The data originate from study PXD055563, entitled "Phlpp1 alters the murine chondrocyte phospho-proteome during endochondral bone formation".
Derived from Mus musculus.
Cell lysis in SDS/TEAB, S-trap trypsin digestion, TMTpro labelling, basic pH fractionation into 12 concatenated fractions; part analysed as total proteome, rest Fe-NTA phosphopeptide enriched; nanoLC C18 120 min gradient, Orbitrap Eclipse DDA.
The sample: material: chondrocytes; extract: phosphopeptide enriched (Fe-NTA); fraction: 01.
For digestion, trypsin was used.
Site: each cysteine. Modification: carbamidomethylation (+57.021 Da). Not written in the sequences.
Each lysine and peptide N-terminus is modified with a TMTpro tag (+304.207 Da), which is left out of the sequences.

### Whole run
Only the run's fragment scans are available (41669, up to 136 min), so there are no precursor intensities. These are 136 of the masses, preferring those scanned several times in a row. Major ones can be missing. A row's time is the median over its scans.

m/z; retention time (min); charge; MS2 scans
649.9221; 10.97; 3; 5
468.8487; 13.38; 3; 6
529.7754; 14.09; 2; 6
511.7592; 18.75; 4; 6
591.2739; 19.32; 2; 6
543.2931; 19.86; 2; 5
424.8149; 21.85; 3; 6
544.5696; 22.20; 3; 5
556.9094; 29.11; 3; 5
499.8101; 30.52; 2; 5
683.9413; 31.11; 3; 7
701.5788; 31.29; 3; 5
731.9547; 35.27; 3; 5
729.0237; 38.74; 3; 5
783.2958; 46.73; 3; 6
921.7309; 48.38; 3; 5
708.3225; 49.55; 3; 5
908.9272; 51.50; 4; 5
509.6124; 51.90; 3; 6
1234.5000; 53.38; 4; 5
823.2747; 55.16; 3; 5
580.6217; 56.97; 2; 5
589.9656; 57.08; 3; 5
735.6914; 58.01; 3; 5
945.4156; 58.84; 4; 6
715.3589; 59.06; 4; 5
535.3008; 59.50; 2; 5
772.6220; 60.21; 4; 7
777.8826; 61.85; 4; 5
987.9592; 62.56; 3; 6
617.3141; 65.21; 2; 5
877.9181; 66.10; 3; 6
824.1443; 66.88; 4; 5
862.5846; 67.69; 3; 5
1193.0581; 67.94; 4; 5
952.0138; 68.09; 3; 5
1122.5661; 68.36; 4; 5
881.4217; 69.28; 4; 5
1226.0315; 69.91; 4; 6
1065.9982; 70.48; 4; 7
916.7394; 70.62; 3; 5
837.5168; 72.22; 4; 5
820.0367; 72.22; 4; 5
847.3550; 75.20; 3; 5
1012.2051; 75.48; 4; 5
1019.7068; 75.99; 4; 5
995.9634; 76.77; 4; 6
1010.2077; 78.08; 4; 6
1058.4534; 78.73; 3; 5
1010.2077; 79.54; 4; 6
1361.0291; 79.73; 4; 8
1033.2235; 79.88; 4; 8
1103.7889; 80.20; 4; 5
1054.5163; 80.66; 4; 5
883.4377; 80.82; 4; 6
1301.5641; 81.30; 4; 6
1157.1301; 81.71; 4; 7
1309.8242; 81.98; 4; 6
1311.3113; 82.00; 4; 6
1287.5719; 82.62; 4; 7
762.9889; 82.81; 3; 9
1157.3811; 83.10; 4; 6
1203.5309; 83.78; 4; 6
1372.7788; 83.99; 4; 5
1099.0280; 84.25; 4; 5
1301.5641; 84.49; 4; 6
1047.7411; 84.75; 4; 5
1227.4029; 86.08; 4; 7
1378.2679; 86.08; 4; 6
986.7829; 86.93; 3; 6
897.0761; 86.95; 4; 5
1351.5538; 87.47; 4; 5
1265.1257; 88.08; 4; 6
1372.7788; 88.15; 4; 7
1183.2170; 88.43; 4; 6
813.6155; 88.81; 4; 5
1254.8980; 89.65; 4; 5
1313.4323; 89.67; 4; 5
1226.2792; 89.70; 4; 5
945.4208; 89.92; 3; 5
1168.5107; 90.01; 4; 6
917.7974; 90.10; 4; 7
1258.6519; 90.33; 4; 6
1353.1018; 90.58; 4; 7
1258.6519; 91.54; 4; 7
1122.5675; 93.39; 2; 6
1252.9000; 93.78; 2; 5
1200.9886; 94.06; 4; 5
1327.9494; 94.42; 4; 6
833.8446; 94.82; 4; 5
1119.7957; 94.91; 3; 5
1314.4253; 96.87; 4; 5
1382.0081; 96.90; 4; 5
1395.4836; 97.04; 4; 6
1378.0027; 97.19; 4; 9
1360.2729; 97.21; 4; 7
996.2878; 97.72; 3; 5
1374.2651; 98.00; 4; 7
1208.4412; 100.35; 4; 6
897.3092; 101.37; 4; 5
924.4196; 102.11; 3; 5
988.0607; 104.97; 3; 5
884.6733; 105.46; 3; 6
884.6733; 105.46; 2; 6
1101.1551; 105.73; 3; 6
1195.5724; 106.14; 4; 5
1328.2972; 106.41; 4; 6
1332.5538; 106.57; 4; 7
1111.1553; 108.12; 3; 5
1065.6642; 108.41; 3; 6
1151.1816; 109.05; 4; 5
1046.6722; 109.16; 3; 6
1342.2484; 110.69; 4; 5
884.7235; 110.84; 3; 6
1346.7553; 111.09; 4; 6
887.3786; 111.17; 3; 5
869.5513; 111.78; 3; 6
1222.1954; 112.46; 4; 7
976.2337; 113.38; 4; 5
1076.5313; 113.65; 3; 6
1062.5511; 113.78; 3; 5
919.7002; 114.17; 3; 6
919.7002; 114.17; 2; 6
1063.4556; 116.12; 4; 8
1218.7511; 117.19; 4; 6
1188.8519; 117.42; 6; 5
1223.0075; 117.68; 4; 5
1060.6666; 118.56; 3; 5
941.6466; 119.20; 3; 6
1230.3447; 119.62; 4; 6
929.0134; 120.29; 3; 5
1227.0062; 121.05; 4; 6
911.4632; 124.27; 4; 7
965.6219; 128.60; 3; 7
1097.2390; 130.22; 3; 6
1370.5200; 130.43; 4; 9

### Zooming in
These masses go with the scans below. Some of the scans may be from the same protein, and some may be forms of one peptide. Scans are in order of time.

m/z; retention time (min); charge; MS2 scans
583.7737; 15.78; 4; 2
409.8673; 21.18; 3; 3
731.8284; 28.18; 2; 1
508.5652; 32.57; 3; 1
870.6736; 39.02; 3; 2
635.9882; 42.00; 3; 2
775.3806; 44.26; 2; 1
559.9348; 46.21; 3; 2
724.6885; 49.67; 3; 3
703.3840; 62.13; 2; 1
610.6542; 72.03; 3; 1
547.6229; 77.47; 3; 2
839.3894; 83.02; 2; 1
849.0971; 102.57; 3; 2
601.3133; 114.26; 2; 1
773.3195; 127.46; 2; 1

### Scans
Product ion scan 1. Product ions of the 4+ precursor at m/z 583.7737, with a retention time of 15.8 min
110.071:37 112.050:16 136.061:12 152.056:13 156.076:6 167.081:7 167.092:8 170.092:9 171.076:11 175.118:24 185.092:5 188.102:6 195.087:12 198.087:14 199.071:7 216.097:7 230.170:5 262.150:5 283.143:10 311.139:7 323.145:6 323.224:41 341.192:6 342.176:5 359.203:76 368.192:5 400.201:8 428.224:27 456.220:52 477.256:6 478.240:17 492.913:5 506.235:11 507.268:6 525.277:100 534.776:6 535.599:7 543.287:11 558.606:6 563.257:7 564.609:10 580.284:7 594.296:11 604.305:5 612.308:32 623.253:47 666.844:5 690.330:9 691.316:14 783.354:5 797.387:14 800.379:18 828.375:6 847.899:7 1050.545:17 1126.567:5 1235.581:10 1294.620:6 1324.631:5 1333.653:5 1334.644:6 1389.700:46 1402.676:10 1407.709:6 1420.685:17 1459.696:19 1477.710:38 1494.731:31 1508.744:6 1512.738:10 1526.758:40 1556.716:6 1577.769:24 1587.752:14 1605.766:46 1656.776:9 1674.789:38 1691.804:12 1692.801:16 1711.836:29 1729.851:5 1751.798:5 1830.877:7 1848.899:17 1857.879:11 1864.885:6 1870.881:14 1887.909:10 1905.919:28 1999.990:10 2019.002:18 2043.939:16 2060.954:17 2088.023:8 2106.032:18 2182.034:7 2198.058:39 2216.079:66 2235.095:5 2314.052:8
Call: QSLGHGQHGSGSGQSPS[Phospho]PSR
Probability: 90%
Could also be: -
Source protein: Hornerin (HRNR, Q86YZ3, Homo sapiens), a common contaminant
Fragment annotation: 525.277 is y5-H3PO4; 359.203 is y3; 623.253 is y5; 1605.766 is b14-NH3; 1477.710 is b13-NH3; 110.071 is immonium H; 612.308 is y6-H3PO4; 1494.731 is b13; 428.224 is y4-H3PO4; 175.118 is y1; 1420.685 is b12-NH3; 1692.801 is b15-NH3; 797.387 is y8-H3PO4; 1691.804 is b15-H2O; 323.145 is int HGQ; 341.192 is y3-H2O; 666.844 is b11-H2O++; 1333.653 is b11-NH3; 342.176 is y3-NH3; 262.150 is y2

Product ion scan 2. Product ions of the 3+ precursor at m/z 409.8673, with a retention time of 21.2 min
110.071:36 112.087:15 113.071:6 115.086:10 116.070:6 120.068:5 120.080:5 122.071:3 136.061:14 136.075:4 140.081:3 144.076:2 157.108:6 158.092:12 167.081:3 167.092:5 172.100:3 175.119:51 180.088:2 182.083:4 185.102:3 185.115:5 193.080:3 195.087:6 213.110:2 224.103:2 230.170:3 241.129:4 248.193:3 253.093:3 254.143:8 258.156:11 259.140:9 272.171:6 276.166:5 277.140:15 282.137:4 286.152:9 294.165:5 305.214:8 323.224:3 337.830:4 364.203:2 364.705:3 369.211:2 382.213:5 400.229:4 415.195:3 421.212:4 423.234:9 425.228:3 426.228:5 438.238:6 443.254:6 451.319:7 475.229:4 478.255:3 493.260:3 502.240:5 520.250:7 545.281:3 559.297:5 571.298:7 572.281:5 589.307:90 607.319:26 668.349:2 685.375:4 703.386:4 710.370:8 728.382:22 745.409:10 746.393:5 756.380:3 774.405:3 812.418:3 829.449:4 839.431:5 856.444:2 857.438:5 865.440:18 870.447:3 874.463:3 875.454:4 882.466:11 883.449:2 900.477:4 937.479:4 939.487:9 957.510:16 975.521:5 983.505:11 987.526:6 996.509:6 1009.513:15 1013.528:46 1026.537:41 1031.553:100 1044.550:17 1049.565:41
Call: no confident match

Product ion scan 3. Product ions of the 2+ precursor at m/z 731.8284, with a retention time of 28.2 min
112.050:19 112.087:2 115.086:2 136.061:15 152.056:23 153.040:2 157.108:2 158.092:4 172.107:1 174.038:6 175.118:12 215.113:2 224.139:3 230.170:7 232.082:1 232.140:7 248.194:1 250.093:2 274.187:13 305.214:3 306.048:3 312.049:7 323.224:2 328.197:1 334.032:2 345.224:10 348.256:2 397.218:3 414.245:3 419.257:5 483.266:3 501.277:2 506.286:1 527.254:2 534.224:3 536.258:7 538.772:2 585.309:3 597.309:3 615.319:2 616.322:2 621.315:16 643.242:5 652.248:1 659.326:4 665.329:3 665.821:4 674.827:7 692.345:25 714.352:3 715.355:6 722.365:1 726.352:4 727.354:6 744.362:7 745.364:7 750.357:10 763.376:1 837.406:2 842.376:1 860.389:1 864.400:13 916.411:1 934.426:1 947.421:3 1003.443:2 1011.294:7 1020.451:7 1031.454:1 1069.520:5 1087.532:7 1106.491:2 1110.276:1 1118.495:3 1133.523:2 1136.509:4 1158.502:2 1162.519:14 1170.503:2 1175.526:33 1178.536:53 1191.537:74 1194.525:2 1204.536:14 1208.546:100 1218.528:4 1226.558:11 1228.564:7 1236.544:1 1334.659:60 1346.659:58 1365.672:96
Call: NSDENSS[Phospho]IGR
Probability: 80%
Could also be: NSDENS[Phospho]SIGR, probability 10%
Too few site-determining ions to place the modification firmly.
Source protein: Lipopolysaccharide-responsive and beige-like anchor protein (Lrba, Q9ESE1)
Fragment annotation for the leading candidate: 621.315 is b3; 864.400 is b5; 175.118 is y1; 750.357 is b4; 345.224 is y3; 744.362 is y7-H3PO4; 1020.451 is b7-H3PO4; 232.140 is y2; 419.257 is b1; 158.092 is y1-NH3; 305.214 is whole tag; 414.245 is y4-H3PO4; 112.087 is immonium R-NH3; 215.113 is y2-NH3; 615.319 is y6-H3PO4; 157.108 is y1-H2O; 501.277 is y5-H3PO4; 722.365 is a4; 506.286 is b2; 328.197 is y3-NH3

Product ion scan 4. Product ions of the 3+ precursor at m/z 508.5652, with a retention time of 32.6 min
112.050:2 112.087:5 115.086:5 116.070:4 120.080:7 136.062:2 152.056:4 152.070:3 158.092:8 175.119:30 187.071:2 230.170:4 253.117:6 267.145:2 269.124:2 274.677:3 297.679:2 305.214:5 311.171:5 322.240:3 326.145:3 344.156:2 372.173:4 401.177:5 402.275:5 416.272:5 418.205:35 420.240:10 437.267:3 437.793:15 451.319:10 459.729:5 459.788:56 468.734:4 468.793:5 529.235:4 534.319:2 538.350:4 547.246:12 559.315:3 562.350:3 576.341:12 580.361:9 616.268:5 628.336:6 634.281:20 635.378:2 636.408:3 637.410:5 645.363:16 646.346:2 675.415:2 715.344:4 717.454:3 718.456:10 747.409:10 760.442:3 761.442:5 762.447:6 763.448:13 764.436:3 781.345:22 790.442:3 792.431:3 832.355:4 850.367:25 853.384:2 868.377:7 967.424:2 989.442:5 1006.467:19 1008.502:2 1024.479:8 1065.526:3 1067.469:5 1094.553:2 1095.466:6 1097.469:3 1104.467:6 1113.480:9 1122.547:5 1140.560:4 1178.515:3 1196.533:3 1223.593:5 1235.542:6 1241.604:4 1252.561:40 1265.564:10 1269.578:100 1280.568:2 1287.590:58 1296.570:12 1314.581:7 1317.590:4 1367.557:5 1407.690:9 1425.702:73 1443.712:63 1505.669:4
Call: DRS[Phospho]FSEGGER
Probability: 99%
Could also be: -
Source protein: mRNA decay activator protein ZFP36L1 (Zfp36l1, P23950)
Fragment annotation: 418.205 is y4; 175.119 is y1; 850.367 is y8-H3PO4; 781.345 is y7; 634.281 is y6; 1006.467 is y9-H3PO4; 645.363 is b3-H3PO4; 547.246 is y5; 576.341 is b2; 420.240 is b1; 158.092 is y1-NH3; 120.080 is immonium F; 112.087 is immonium R-NH3; 616.268 is y6-H2O; 305.214 is whole tag; 1122.547 is b8-H3PO4; 401.177 is y4-NH3; 715.344 is a3; 372.173 is b3++; 529.235 is y5-H2O; 792.431 is b4-H3PO4; 559.315 is b2-NH3; 1065.526 is b7-H3PO4; 1008.502 is b6-H3PO4; 344.156 is y3-NH3

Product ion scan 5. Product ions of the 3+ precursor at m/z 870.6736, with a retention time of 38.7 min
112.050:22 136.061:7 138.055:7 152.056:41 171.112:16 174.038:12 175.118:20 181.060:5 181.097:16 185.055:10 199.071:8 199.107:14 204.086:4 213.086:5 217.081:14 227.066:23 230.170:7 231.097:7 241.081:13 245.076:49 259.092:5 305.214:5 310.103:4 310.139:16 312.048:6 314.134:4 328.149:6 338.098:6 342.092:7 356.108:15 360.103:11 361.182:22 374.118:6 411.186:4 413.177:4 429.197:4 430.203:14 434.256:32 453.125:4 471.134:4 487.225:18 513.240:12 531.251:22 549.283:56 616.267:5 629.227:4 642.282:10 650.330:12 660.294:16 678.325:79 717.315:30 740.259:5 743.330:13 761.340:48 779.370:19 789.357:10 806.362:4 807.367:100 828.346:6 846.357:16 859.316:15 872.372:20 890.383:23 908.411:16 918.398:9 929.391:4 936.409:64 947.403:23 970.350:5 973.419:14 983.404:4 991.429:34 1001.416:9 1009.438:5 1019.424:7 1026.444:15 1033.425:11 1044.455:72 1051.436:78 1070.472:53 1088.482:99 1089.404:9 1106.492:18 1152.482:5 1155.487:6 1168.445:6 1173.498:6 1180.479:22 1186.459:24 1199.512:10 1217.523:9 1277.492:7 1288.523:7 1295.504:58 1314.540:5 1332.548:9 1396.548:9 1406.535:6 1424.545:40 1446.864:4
Call: EDEEEDEDEPTETETS[Phospho]GER
Probability: 98%
Could also be: -
Source protein: Proline-rich AKT1 substrate 1 (Akt1s1, Q9D1F4)
Fragment annotation: 807.367 is b4; 1088.482 is y10-H3PO4; 678.325 is b3; 1051.436 is b6; 936.409 is b5; 1295.504 is b8; 549.283 is b2; 245.076 is int DE; 761.340 is y7-H3PO4; 1424.545 is b9; 991.429 is y9-H3PO4; 434.256 is b1; 1186.459 is y10; 227.066 is int DE-H2O; 890.383 is y8-H3PO4; 1180.479 is b7; 531.251 is y5-H3PO4; 361.182 is y3; 175.118 is y1; 779.370 is a4; 310.139 is int EPT-H2O; 908.411 is a5; 181.097 is y3++; 660.294 is y6-H3PO4; 171.112 is int PT-CO; 356.108 is int DEE-H2O; 859.316 is y7; 430.203 is y4-H3PO4; 199.107 is int PT; 217.081 is int DE-CO; 241.081 is int EE-H2O; 650.330 is a3; 360.103 is int DED; 1033.425 is b6-H2O; 789.357 is b4-H2O; 1396.548 is a9; 918.398 is b5-H2O; 1217.523 is y11-H3PO4; 1332.548 is y12-H3PO4; 1089.404 is y9; 231.097 is int TE; 342.092 is int DED-H2O; 1277.492 is b8-H2O; 1406.535 is b9-H2O; 374.118 is int DEE; 1168.445 is y10-H2O; 328.149 is int EPT; 213.086 is int TE-H2O; 970.350 is y8-H2O; 259.092 is int EE; 1152.482 is a7; 740.259 is y6-H2O; 305.214 is whole tag; 629.227 is y5; 429.197 is int PTET

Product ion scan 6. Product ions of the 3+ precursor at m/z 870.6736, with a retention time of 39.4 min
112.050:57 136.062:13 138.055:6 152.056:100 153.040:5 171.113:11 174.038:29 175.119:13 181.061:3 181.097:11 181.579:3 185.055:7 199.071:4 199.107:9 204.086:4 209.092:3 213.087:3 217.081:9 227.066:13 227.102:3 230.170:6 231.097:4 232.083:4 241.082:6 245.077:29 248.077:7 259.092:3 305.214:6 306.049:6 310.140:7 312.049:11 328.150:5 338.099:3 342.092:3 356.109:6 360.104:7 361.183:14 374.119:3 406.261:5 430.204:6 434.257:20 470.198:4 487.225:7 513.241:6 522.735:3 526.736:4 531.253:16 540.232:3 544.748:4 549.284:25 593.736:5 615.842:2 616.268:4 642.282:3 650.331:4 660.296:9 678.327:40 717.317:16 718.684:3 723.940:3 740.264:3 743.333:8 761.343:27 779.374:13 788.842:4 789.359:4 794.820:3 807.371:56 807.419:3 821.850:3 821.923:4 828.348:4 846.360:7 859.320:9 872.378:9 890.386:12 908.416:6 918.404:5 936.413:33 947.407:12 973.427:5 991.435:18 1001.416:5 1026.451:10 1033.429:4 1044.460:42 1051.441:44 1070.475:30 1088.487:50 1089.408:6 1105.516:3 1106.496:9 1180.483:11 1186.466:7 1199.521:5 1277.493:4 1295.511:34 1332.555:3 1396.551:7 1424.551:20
Same precursor as scan 5. The peaks in common include that scan's b8, b9, y1, y3, y3++, y7, y9 and y10.
Call: EDEEEDEDEPTETETS[Phospho]GER
Probability: 95%
Could also be: -
Source protein: Proline-rich AKT1 substrate 1 (Akt1s1, Q9D1F4)
Fragment annotation: 807.371 is b4; 1088.487 is y10-H3PO4; 1051.441 is b6; 678.327 is b3; 1295.511 is b8; 936.413 is b5; 245.077 is int DE; 761.343 is y7-H3PO4; 549.284 is b2; 1424.551 is b9; 434.257 is b1; 991.435 is y9-H3PO4; 531.253 is y5-H3PO4; 361.183 is y3; 779.374 is a4; 227.066 is int DE-H2O; 175.119 is y1; 890.386 is y8-H3PO4; 181.097 is y3++; 171.113 is int PT-CO; 1180.483 is b7; 217.081 is int DE-CO; 859.320 is y7; 199.107 is int PT; 660.296 is y6-H3PO4; 1186.466 is y10; 310.140 is int EPT-H2O; 1396.551 is a9; 360.104 is int DED; 908.416 is a5; 356.109 is int DEE-H2O; 430.204 is y4-H3PO4; 241.082 is int EE-H2O; 305.214 is whole tag; 1089.408 is y9; 328.150 is int EPT; 918.404 is b5-H2O; 406.261 is a1; 593.736 is y10++; 544.748 is y10-H3PO4++; 789.359 is b4-H2O; 650.331 is a3; 231.097 is int TE; 1277.493 is b8-H2O; 1033.429 is b6-H2O; 259.092 is int EE; 342.092 is int DED-H2O; 374.119 is int DEE; 209.092 is int EP-H2O; 740.264 is y6-H2O; 1332.555 is y12-H3PO4; 227.102 is int EP; 213.087 is int TE-H2O

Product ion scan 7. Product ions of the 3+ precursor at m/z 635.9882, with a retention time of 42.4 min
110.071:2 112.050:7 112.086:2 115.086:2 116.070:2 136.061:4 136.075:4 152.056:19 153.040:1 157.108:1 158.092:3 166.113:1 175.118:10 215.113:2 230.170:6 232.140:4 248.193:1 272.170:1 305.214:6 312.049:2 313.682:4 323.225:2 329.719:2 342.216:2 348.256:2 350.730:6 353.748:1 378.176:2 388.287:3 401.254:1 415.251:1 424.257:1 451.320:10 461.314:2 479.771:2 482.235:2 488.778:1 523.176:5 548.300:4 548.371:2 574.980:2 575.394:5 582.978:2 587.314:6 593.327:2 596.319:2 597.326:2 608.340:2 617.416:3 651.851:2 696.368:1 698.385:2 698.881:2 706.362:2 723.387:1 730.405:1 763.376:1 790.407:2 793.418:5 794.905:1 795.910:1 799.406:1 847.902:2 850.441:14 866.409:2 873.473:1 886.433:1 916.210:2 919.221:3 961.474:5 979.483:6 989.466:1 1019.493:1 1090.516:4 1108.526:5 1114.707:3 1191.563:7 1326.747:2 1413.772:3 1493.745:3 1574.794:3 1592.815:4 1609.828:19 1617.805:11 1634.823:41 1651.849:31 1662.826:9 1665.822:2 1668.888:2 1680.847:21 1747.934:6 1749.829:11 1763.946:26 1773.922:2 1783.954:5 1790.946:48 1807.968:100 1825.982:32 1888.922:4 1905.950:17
Call: RRT[Phospho]EEGPTLSYGR
Probability: 99%
Could also be: -
Source protein: Matrin-3 (Matr3, Q8K310)
Fragment annotation: 1905.950 is prec; 850.441 is y8; 175.118 is y1; 1191.563 is y11-H3PO4; 305.214 is whole tag; 350.730 is b3-H3PO4++; 979.483 is y9; 1108.526 is y10; 793.418 is y7; 961.474 is y9-H2O; 1090.516 is y10-H2O; 232.140 is y2; 136.075 is immonium Y; 617.416 is b2; 1493.745 is b10-H2O; 1413.772 is b10-H3PO4; 158.092 is y1-NH3; 215.113 is y2-NH3; 482.235 is y4; 1326.747 is b9-H3PO4; 461.314 is b1; 112.086 is immonium R-NH3; 479.771 is b5-H3PO4++; 378.176 is y3-NH3; 157.108 is y1-H2O; 696.368 is y6; 415.251 is b4-H3PO4++

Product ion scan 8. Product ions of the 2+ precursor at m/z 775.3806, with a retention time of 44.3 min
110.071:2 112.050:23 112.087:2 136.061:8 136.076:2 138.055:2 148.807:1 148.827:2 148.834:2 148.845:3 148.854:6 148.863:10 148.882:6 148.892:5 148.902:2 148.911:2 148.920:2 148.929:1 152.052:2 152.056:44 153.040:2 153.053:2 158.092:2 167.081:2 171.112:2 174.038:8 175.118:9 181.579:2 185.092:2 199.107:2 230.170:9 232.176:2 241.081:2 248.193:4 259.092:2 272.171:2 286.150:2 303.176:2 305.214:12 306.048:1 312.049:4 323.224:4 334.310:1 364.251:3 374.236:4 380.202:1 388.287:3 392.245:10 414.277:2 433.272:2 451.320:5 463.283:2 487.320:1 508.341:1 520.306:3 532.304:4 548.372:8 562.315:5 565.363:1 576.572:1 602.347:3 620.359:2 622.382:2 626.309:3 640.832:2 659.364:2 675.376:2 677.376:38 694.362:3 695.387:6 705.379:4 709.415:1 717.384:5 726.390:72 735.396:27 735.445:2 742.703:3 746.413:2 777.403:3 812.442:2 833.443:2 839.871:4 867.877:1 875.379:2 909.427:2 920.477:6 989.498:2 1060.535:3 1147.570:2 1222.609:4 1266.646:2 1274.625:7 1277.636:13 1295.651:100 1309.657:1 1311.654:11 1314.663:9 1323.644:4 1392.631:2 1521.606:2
Call: SAS[Phospho]SSAVSSVGAR
Probability: 98%
Could also be: -
Source protein: Polycystin-2 (Pkd2, O35245)
Fragment annotation: 726.390 is prec-H3PO4++; 305.214 is whole tag; 392.245 is b1; 175.118 is y1; 920.477 is y10; 532.304 is b3-H3PO4; 1060.535 is y12-H3PO4; 364.251 is a1; 777.403 is b6-H3PO4; 303.176 is y3; 286.150 is y3-NH3; 158.092 is y1-NH3; 989.498 is y11-H3PO4; 833.443 is y9; 675.376 is y7; 746.413 is y8; 875.379 is b6; 112.087 is immonium R-NH3; 463.283 is b2

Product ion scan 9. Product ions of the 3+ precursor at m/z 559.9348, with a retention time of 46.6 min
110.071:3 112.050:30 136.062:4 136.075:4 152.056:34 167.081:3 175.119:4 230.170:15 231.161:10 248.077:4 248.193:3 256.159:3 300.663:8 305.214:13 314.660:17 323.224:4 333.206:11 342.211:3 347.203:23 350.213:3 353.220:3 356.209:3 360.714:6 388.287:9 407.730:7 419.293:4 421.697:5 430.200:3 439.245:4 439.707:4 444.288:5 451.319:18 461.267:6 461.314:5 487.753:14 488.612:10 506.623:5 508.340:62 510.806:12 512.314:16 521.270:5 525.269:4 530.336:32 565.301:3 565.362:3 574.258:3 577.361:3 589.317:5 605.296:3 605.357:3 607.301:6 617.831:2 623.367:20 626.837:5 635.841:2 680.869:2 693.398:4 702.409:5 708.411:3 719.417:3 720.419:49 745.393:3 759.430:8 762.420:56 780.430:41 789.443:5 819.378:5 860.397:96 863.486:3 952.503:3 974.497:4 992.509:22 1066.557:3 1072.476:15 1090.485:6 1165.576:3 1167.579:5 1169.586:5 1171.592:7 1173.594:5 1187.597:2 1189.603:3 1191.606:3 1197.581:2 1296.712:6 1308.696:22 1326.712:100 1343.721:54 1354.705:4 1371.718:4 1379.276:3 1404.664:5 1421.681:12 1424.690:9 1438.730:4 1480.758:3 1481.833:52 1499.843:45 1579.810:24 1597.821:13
Call: RS[Phospho]YS[Phospho]PDGK
Probability: 99%
Could also be: -
Source protein: Matrin-3 (Matr3, Q8K310)
Fragment annotation: 860.397 is b4-H3PO4; 508.340 is y2; 720.419 is y4; 530.336 is b2-H3PO4; 347.203 is b3-H3PO4++; 623.367 is y3; 451.319 is y1; 314.660 is b2++; 1072.476 is b6-H3PO4; 305.214 is whole tag; 231.161 is b1++; 360.714 is y4++; 461.314 is b1; 702.409 is y4-H2O; 789.443 is y5-H3PO4; 136.075 is immonium Y; 693.398 is b3-H3PO4; 952.503 is y6-H3PO4; 605.357 is y3-H2O

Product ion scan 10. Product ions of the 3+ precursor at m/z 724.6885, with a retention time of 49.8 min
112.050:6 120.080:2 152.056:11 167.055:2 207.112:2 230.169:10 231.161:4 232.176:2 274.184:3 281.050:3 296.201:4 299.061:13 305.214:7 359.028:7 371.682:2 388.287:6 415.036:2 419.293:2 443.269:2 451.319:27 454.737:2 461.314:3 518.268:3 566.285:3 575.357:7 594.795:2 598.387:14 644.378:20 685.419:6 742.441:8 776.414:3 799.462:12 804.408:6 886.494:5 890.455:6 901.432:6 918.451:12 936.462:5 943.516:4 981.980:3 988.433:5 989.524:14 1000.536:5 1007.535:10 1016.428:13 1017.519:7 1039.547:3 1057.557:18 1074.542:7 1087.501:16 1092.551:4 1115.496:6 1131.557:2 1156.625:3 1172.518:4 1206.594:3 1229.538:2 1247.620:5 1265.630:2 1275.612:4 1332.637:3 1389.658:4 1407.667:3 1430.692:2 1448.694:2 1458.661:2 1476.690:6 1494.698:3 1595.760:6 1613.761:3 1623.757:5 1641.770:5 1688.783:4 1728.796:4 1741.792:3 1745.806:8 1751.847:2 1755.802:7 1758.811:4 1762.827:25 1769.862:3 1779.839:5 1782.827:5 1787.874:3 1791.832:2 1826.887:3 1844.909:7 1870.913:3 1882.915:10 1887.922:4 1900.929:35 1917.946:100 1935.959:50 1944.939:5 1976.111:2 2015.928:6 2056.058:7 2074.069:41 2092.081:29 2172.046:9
Call: RNS[Phospho]CNVGGGSGGSFK
Probability: 99%
Could also be: -
Source protein: 7SK snRNA methylphosphate capping enzyme (Mepce, Q8K3A9)
Fragment annotation: 451.319 is y1; 644.378 is b3-H3PO4; 1057.557 is y9; 1087.501 is a6; 598.387 is y2; 1016.428 is b5; 918.451 is b5-H3PO4; 799.462 is y5; 2172.046 is prec; 742.441 is y4; 1074.542 is b7-H3PO4; 305.214 is whole tag; 1017.519 is b6-H3PO4; 575.357 is b2; 685.419 is y3; 1476.690 is b13-H3PO4; 804.408 is b4-H3PO4; 1115.496 is b6; 988.433 is a5; 1000.536 is y8; 886.494 is y6; 1623.757 is b14-H3PO4; 1275.612 is b10-H3PO4; 1172.518 is b7; 943.516 is y7; 231.161 is b1++; 1389.658 is b12-H3PO4; 1156.625 is y10; 1613.761 is y14-H3PO4; 1332.637 is b11-H3PO4; 1039.547 is y9-H2O; 566.285 is b8-H3PO4++; 461.314 is b1; 1229.538 is b8; 1131.557 is b8-H3PO4; 1430.692 is y12; 120.080 is immonium F; 594.795 is b9-H3PO4++; 371.682 is b3++

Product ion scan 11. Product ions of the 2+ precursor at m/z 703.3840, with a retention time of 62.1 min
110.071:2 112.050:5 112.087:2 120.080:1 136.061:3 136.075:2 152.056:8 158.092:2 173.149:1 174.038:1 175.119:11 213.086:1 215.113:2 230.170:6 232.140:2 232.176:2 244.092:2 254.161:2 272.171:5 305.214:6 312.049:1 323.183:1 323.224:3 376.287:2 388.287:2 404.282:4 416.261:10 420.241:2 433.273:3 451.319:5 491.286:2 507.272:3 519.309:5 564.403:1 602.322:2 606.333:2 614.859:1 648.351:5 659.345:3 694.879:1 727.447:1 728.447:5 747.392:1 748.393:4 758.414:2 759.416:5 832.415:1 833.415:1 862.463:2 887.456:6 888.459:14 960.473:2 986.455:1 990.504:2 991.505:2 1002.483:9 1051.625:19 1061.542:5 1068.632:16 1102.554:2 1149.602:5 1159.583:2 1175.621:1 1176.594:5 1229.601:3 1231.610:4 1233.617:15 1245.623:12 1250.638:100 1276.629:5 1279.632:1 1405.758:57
Call: VDEVGGEALGR
Probability: 99%
Could also be: -
Source protein: Hemoglobin fetal subunit beta (P02081, Bos taurus) (or a close relative), a common contaminant
Fragment annotation: 1405.758 is prec; 175.119 is y1; 416.261 is y4; 1002.483 is y10; 887.456 is y9; 305.214 is whole tag; 648.351 is b3; 1061.542 is b8; 519.309 is b2; 404.282 is b1; 659.345 is y7; 758.414 is y8; 232.140 is y2; 602.322 is y6; 991.505 is b7 M+1; 376.287 is a1; 158.092 is y1-NH3; 990.504 is b7; 215.113 is y2-NH3; 112.087 is immonium R-NH3

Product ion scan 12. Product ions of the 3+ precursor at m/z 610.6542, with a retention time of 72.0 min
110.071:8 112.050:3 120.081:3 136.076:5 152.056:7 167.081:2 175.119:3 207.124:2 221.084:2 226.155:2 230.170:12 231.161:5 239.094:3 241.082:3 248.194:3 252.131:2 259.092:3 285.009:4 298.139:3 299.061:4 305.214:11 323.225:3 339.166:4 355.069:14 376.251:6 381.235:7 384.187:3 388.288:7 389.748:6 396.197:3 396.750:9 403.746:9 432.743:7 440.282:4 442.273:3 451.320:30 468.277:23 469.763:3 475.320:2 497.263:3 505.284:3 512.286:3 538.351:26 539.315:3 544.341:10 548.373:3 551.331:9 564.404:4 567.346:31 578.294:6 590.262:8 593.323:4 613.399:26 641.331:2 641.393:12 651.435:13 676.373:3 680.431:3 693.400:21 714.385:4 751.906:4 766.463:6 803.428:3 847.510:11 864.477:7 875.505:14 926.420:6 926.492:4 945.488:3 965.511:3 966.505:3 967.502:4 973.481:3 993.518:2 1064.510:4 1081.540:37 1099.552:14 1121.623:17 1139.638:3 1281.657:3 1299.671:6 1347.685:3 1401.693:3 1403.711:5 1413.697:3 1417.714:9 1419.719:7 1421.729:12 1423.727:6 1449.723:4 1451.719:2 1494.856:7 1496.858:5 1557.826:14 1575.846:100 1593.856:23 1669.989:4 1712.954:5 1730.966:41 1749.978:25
Call: RYS[Phospho]LCDISK
Probability: 99%
Could also be: -
Source protein: A kinase anchor protein 13 (Akap13, A0A140LHQ3)
Fragment annotation: 1081.540 is b6-H3PO4; 451.320 is y1; 538.351 is y2; 693.400 is b3-H3PO4; 651.435 is y3; 305.214 is whole tag; 403.746 is b4-H3PO4++; 590.262 is b6++; 766.463 is y4; 231.161 is b1++; 136.076 is immonium Y; 926.492 is y5; 966.505 is b5-H3PO4; 1281.657 is b8-H3PO4; 641.331 is b8-H3PO4++

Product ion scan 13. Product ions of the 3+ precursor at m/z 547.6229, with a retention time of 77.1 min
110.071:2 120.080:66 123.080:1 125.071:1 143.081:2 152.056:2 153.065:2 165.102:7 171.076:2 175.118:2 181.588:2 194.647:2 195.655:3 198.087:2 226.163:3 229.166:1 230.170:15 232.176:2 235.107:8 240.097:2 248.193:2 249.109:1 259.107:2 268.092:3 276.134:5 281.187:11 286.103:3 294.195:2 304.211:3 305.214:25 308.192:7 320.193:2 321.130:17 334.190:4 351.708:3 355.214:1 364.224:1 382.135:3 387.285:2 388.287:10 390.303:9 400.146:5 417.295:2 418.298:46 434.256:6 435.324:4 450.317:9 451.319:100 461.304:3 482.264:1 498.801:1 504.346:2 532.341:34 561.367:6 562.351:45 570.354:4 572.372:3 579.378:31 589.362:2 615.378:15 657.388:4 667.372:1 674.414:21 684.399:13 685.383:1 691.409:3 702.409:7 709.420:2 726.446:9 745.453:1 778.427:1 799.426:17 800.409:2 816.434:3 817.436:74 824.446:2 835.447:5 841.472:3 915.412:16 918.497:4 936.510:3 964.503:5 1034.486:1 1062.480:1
Call: LNT[Phospho]SDFQK
Probability: 95%
Could also be: LNTS[Phospho]DFQK, probability 5%
Too few site-determining ions to place the modification firmly.
Source protein: Proline-rich AKT1 substrate 1 (Akt1s1, Q9D1F4)
Fragment annotation for the leading candidate: 451.319 is y1; 817.436 is b5-H3PO4; 120.080 is immonium F; 418.298 is b1; 562.351 is y2-NH3; 532.341 is b2; 579.378 is y2; 305.214 is whole tag; 915.412 is b5; 615.378 is b3-H3PO4; 726.446 is y3; 390.303 is a1; 702.409 is b4-H3PO4; 561.367 is y2-H2O; 276.134 is int FQ; 964.503 is b6-H3PO4; 226.163 is y1++; 841.472 is y4; 709.420 is y3-NH3; 824.446 is y4-NH3; 504.346 is a2; 355.214 is y3-NH3++; 1062.480 is b6; 1034.486 is a6

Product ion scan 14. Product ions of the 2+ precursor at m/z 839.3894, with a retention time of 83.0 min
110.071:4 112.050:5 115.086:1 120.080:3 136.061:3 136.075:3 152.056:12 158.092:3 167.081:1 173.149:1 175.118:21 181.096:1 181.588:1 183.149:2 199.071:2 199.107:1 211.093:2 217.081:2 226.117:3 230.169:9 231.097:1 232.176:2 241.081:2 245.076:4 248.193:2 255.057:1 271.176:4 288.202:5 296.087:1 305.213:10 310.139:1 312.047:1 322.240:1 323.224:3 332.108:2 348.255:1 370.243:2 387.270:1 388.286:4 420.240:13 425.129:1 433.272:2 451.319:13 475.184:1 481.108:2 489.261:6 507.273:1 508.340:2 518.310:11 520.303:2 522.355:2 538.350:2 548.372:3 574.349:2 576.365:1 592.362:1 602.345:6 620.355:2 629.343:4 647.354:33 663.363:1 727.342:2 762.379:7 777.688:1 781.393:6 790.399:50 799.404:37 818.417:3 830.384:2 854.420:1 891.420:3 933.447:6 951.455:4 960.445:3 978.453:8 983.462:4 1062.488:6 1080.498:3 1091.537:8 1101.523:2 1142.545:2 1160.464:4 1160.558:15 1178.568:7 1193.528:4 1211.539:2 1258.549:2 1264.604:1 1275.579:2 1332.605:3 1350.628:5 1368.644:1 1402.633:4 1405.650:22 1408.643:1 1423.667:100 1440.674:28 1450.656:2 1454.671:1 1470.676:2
Call: DS[Phospho]ISEDEMVLR
Probability: 90%
Could also be: DSIS[Phospho]EDEMVLR, probability 10%
Too few site-determining ions to place the modification firmly.
Source protein: WD and tetratricopeptide repeats protein 1 (Wdtc1, Q80ZK9)
Fragment annotation for the leading candidate: 790.399 is prec-H3PO4++; 647.354 is y5; 175.118 is y1; 1160.558 is y10-H3PO4; 420.240 is b1; 518.310 is y4; 305.213 is whole tag; 978.453 is y8; 1091.537 is y9; 762.379 is y6; 489.261 is b2-H3PO4; 602.345 is b3-H3PO4; 933.447 is b6-H3PO4; 1062.488 is b7-H3PO4; 288.202 is y2; 1193.528 is b8-H3PO4; 271.176 is y2-NH3; 1160.464 is b7; 629.343 is y5-H2O; 891.420 is y7; 158.092 is y1-NH3; 960.445 is y8-H2O; 818.417 is b5-H3PO4; 332.108 is int SED; 830.384 is prec-H2O++; 370.243 is y3-NH3; 387.270 is y3; 475.184 is int DEMV

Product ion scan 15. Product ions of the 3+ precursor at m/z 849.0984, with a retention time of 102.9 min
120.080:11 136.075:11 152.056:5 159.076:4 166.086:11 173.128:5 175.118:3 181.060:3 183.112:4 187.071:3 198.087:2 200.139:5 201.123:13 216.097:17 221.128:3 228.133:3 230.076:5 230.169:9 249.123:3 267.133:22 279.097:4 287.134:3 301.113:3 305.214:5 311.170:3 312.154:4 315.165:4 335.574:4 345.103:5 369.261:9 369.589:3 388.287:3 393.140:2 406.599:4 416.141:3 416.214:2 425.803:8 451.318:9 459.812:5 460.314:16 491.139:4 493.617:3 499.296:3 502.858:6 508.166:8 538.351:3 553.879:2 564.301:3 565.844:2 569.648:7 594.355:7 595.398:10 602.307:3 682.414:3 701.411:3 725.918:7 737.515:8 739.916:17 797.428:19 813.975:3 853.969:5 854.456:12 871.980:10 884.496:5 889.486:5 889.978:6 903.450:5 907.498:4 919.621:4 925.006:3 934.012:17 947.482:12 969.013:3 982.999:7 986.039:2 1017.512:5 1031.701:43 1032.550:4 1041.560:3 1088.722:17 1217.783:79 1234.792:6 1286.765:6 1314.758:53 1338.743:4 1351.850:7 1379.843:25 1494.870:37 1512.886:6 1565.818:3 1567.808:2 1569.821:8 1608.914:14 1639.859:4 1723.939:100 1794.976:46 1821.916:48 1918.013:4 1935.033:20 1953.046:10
Call: KLS[Phospho]IGQYDNDAASQVTF
Probability: 99%
Could also be: -
Source protein: Tensin-3 (Tns3, Q5SSZ5)
Fragment annotation: 1217.783 is b6-H3PO4; 267.133 is y2; 797.428 is b8++; 739.916 is b7++; 934.012 is b12-H3PO4++; 460.314 is b3-H3PO4++; 854.456 is b9++; 947.482 is b11++; 136.075 is immonium Y; 120.080 is immonium F; 166.086 is y1; 369.261 is b1++; 737.515 is b1; 425.803 is b2++; 508.166 is int YDND; 594.355 is b5++; 982.999 is b12++; 903.450 is b10-NH3++; 345.103 is int DND; 305.214 is whole tag; 1017.512 is b13-H2O++; 919.621 is b3-H3PO4; 315.165 is int SQV; 1041.560 is b14-H3PO4++; 249.123 is y2-H2O; 301.113 is int NDA; 416.141 is int DNDA; 287.134 is int ASQ; 416.214 is int SQVT; 393.140 is int YDN; 565.844 is b4++

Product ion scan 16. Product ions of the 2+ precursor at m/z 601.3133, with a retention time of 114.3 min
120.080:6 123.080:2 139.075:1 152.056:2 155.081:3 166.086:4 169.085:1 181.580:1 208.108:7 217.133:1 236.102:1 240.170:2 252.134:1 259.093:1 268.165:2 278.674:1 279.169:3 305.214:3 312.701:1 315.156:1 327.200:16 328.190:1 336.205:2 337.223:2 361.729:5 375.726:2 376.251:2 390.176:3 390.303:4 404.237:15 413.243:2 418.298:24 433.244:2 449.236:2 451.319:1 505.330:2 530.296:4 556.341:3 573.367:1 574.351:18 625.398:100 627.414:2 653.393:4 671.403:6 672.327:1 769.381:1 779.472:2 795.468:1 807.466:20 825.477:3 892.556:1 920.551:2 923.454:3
Call: LSS[Phospho]PPGLF
Probability: 98%
Could also be: -
Source protein: Regulation of nuclear pre-mRNA domain-containing protein 2 (Rprd2, Q6NXI6)
Fragment annotation: 418.298 is b1; 574.351 is b3-H3PO4; 120.080 is immonium F; 671.403 is b4-H3PO4; 166.086 is y1; 390.303 is a1; 530.296 is y5; 825.477 is b6-H3PO4; 305.214 is whole tag; 923.454 is b6; 279.169 is y2; 433.244 is y4; 505.330 is b2; 268.165 is int PGL; 252.134 is int PPG; 672.327 is b3; 769.381 is b4

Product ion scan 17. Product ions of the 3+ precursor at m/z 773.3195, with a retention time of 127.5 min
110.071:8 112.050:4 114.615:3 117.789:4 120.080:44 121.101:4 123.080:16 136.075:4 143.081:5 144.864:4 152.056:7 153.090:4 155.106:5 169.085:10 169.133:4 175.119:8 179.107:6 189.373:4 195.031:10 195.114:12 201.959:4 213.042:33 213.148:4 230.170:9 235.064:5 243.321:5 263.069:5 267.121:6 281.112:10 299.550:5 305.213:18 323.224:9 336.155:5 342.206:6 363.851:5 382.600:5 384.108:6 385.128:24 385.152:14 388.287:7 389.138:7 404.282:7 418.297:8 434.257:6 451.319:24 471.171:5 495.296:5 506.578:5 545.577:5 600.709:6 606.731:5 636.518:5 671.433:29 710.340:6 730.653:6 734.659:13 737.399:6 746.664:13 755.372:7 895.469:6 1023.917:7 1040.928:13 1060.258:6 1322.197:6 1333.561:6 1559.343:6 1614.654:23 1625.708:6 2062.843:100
Call: unidentified

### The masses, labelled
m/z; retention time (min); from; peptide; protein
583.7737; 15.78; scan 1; QSLGHGQHGSGSGQSPS[Phospho]PSR; HRNR of Homo sapiens, a contaminant
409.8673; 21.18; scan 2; unlabelled; -
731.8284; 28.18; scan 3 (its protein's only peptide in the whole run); NSDENSS[Phospho]IGR (site uncertain); Lrba (rests on one peptide)
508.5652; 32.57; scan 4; DRS[Phospho]FSEGGER; Zfp36l1
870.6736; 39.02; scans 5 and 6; EDEEEDEDEPTETETS[Phospho]GER; Akt1s1
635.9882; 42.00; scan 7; RRT[Phospho]EEGPTLSYGR; Matr3
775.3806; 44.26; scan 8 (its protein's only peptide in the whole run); SAS[Phospho]SSAVSSVGAR; Pkd2 (rests on one peptide)
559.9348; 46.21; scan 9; RS[Phospho]YS[Phospho]PDGK; Matr3
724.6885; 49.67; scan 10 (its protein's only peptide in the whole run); RNS[Phospho]CNVGGGSGGSFK; Mepce (rests on one peptide)
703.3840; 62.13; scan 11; VDEVGGEALGR; Hemoglobin fetal subunit beta (P02081) of Bos taurus (or a close relative), a contaminant
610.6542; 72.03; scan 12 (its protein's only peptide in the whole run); RYS[Phospho]LCDISK; Akap13 (rests on one peptide)
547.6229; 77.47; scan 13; LNT[Phospho]SDFQK (site uncertain); Akt1s1
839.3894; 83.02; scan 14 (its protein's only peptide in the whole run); DS[Phospho]ISEDEMVLR (site uncertain); Wdtc1 (rests on one peptide)
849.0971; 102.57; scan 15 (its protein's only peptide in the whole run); KLS[Phospho]IGQYDNDAASQVTF; Tns3 (rests on one peptide)
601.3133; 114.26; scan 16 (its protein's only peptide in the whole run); LSS[Phospho]PPGLF; Rprd2 (rests on one peptide)
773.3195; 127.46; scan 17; unlabelled; -

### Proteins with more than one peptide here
- Scans 5, 6 and 13: 2 peptides of Proline-rich AKT1 substrate 1 (Akt1s1, Q9D1F4). These scans cover residues 102-120 and 245-252 of its 257 residues.
- Scans 7 and 9: 2 peptides of Matrin-3 (Matr3, Q8K310). These scans cover residues 148-160 and 595-602 of its 846 residues.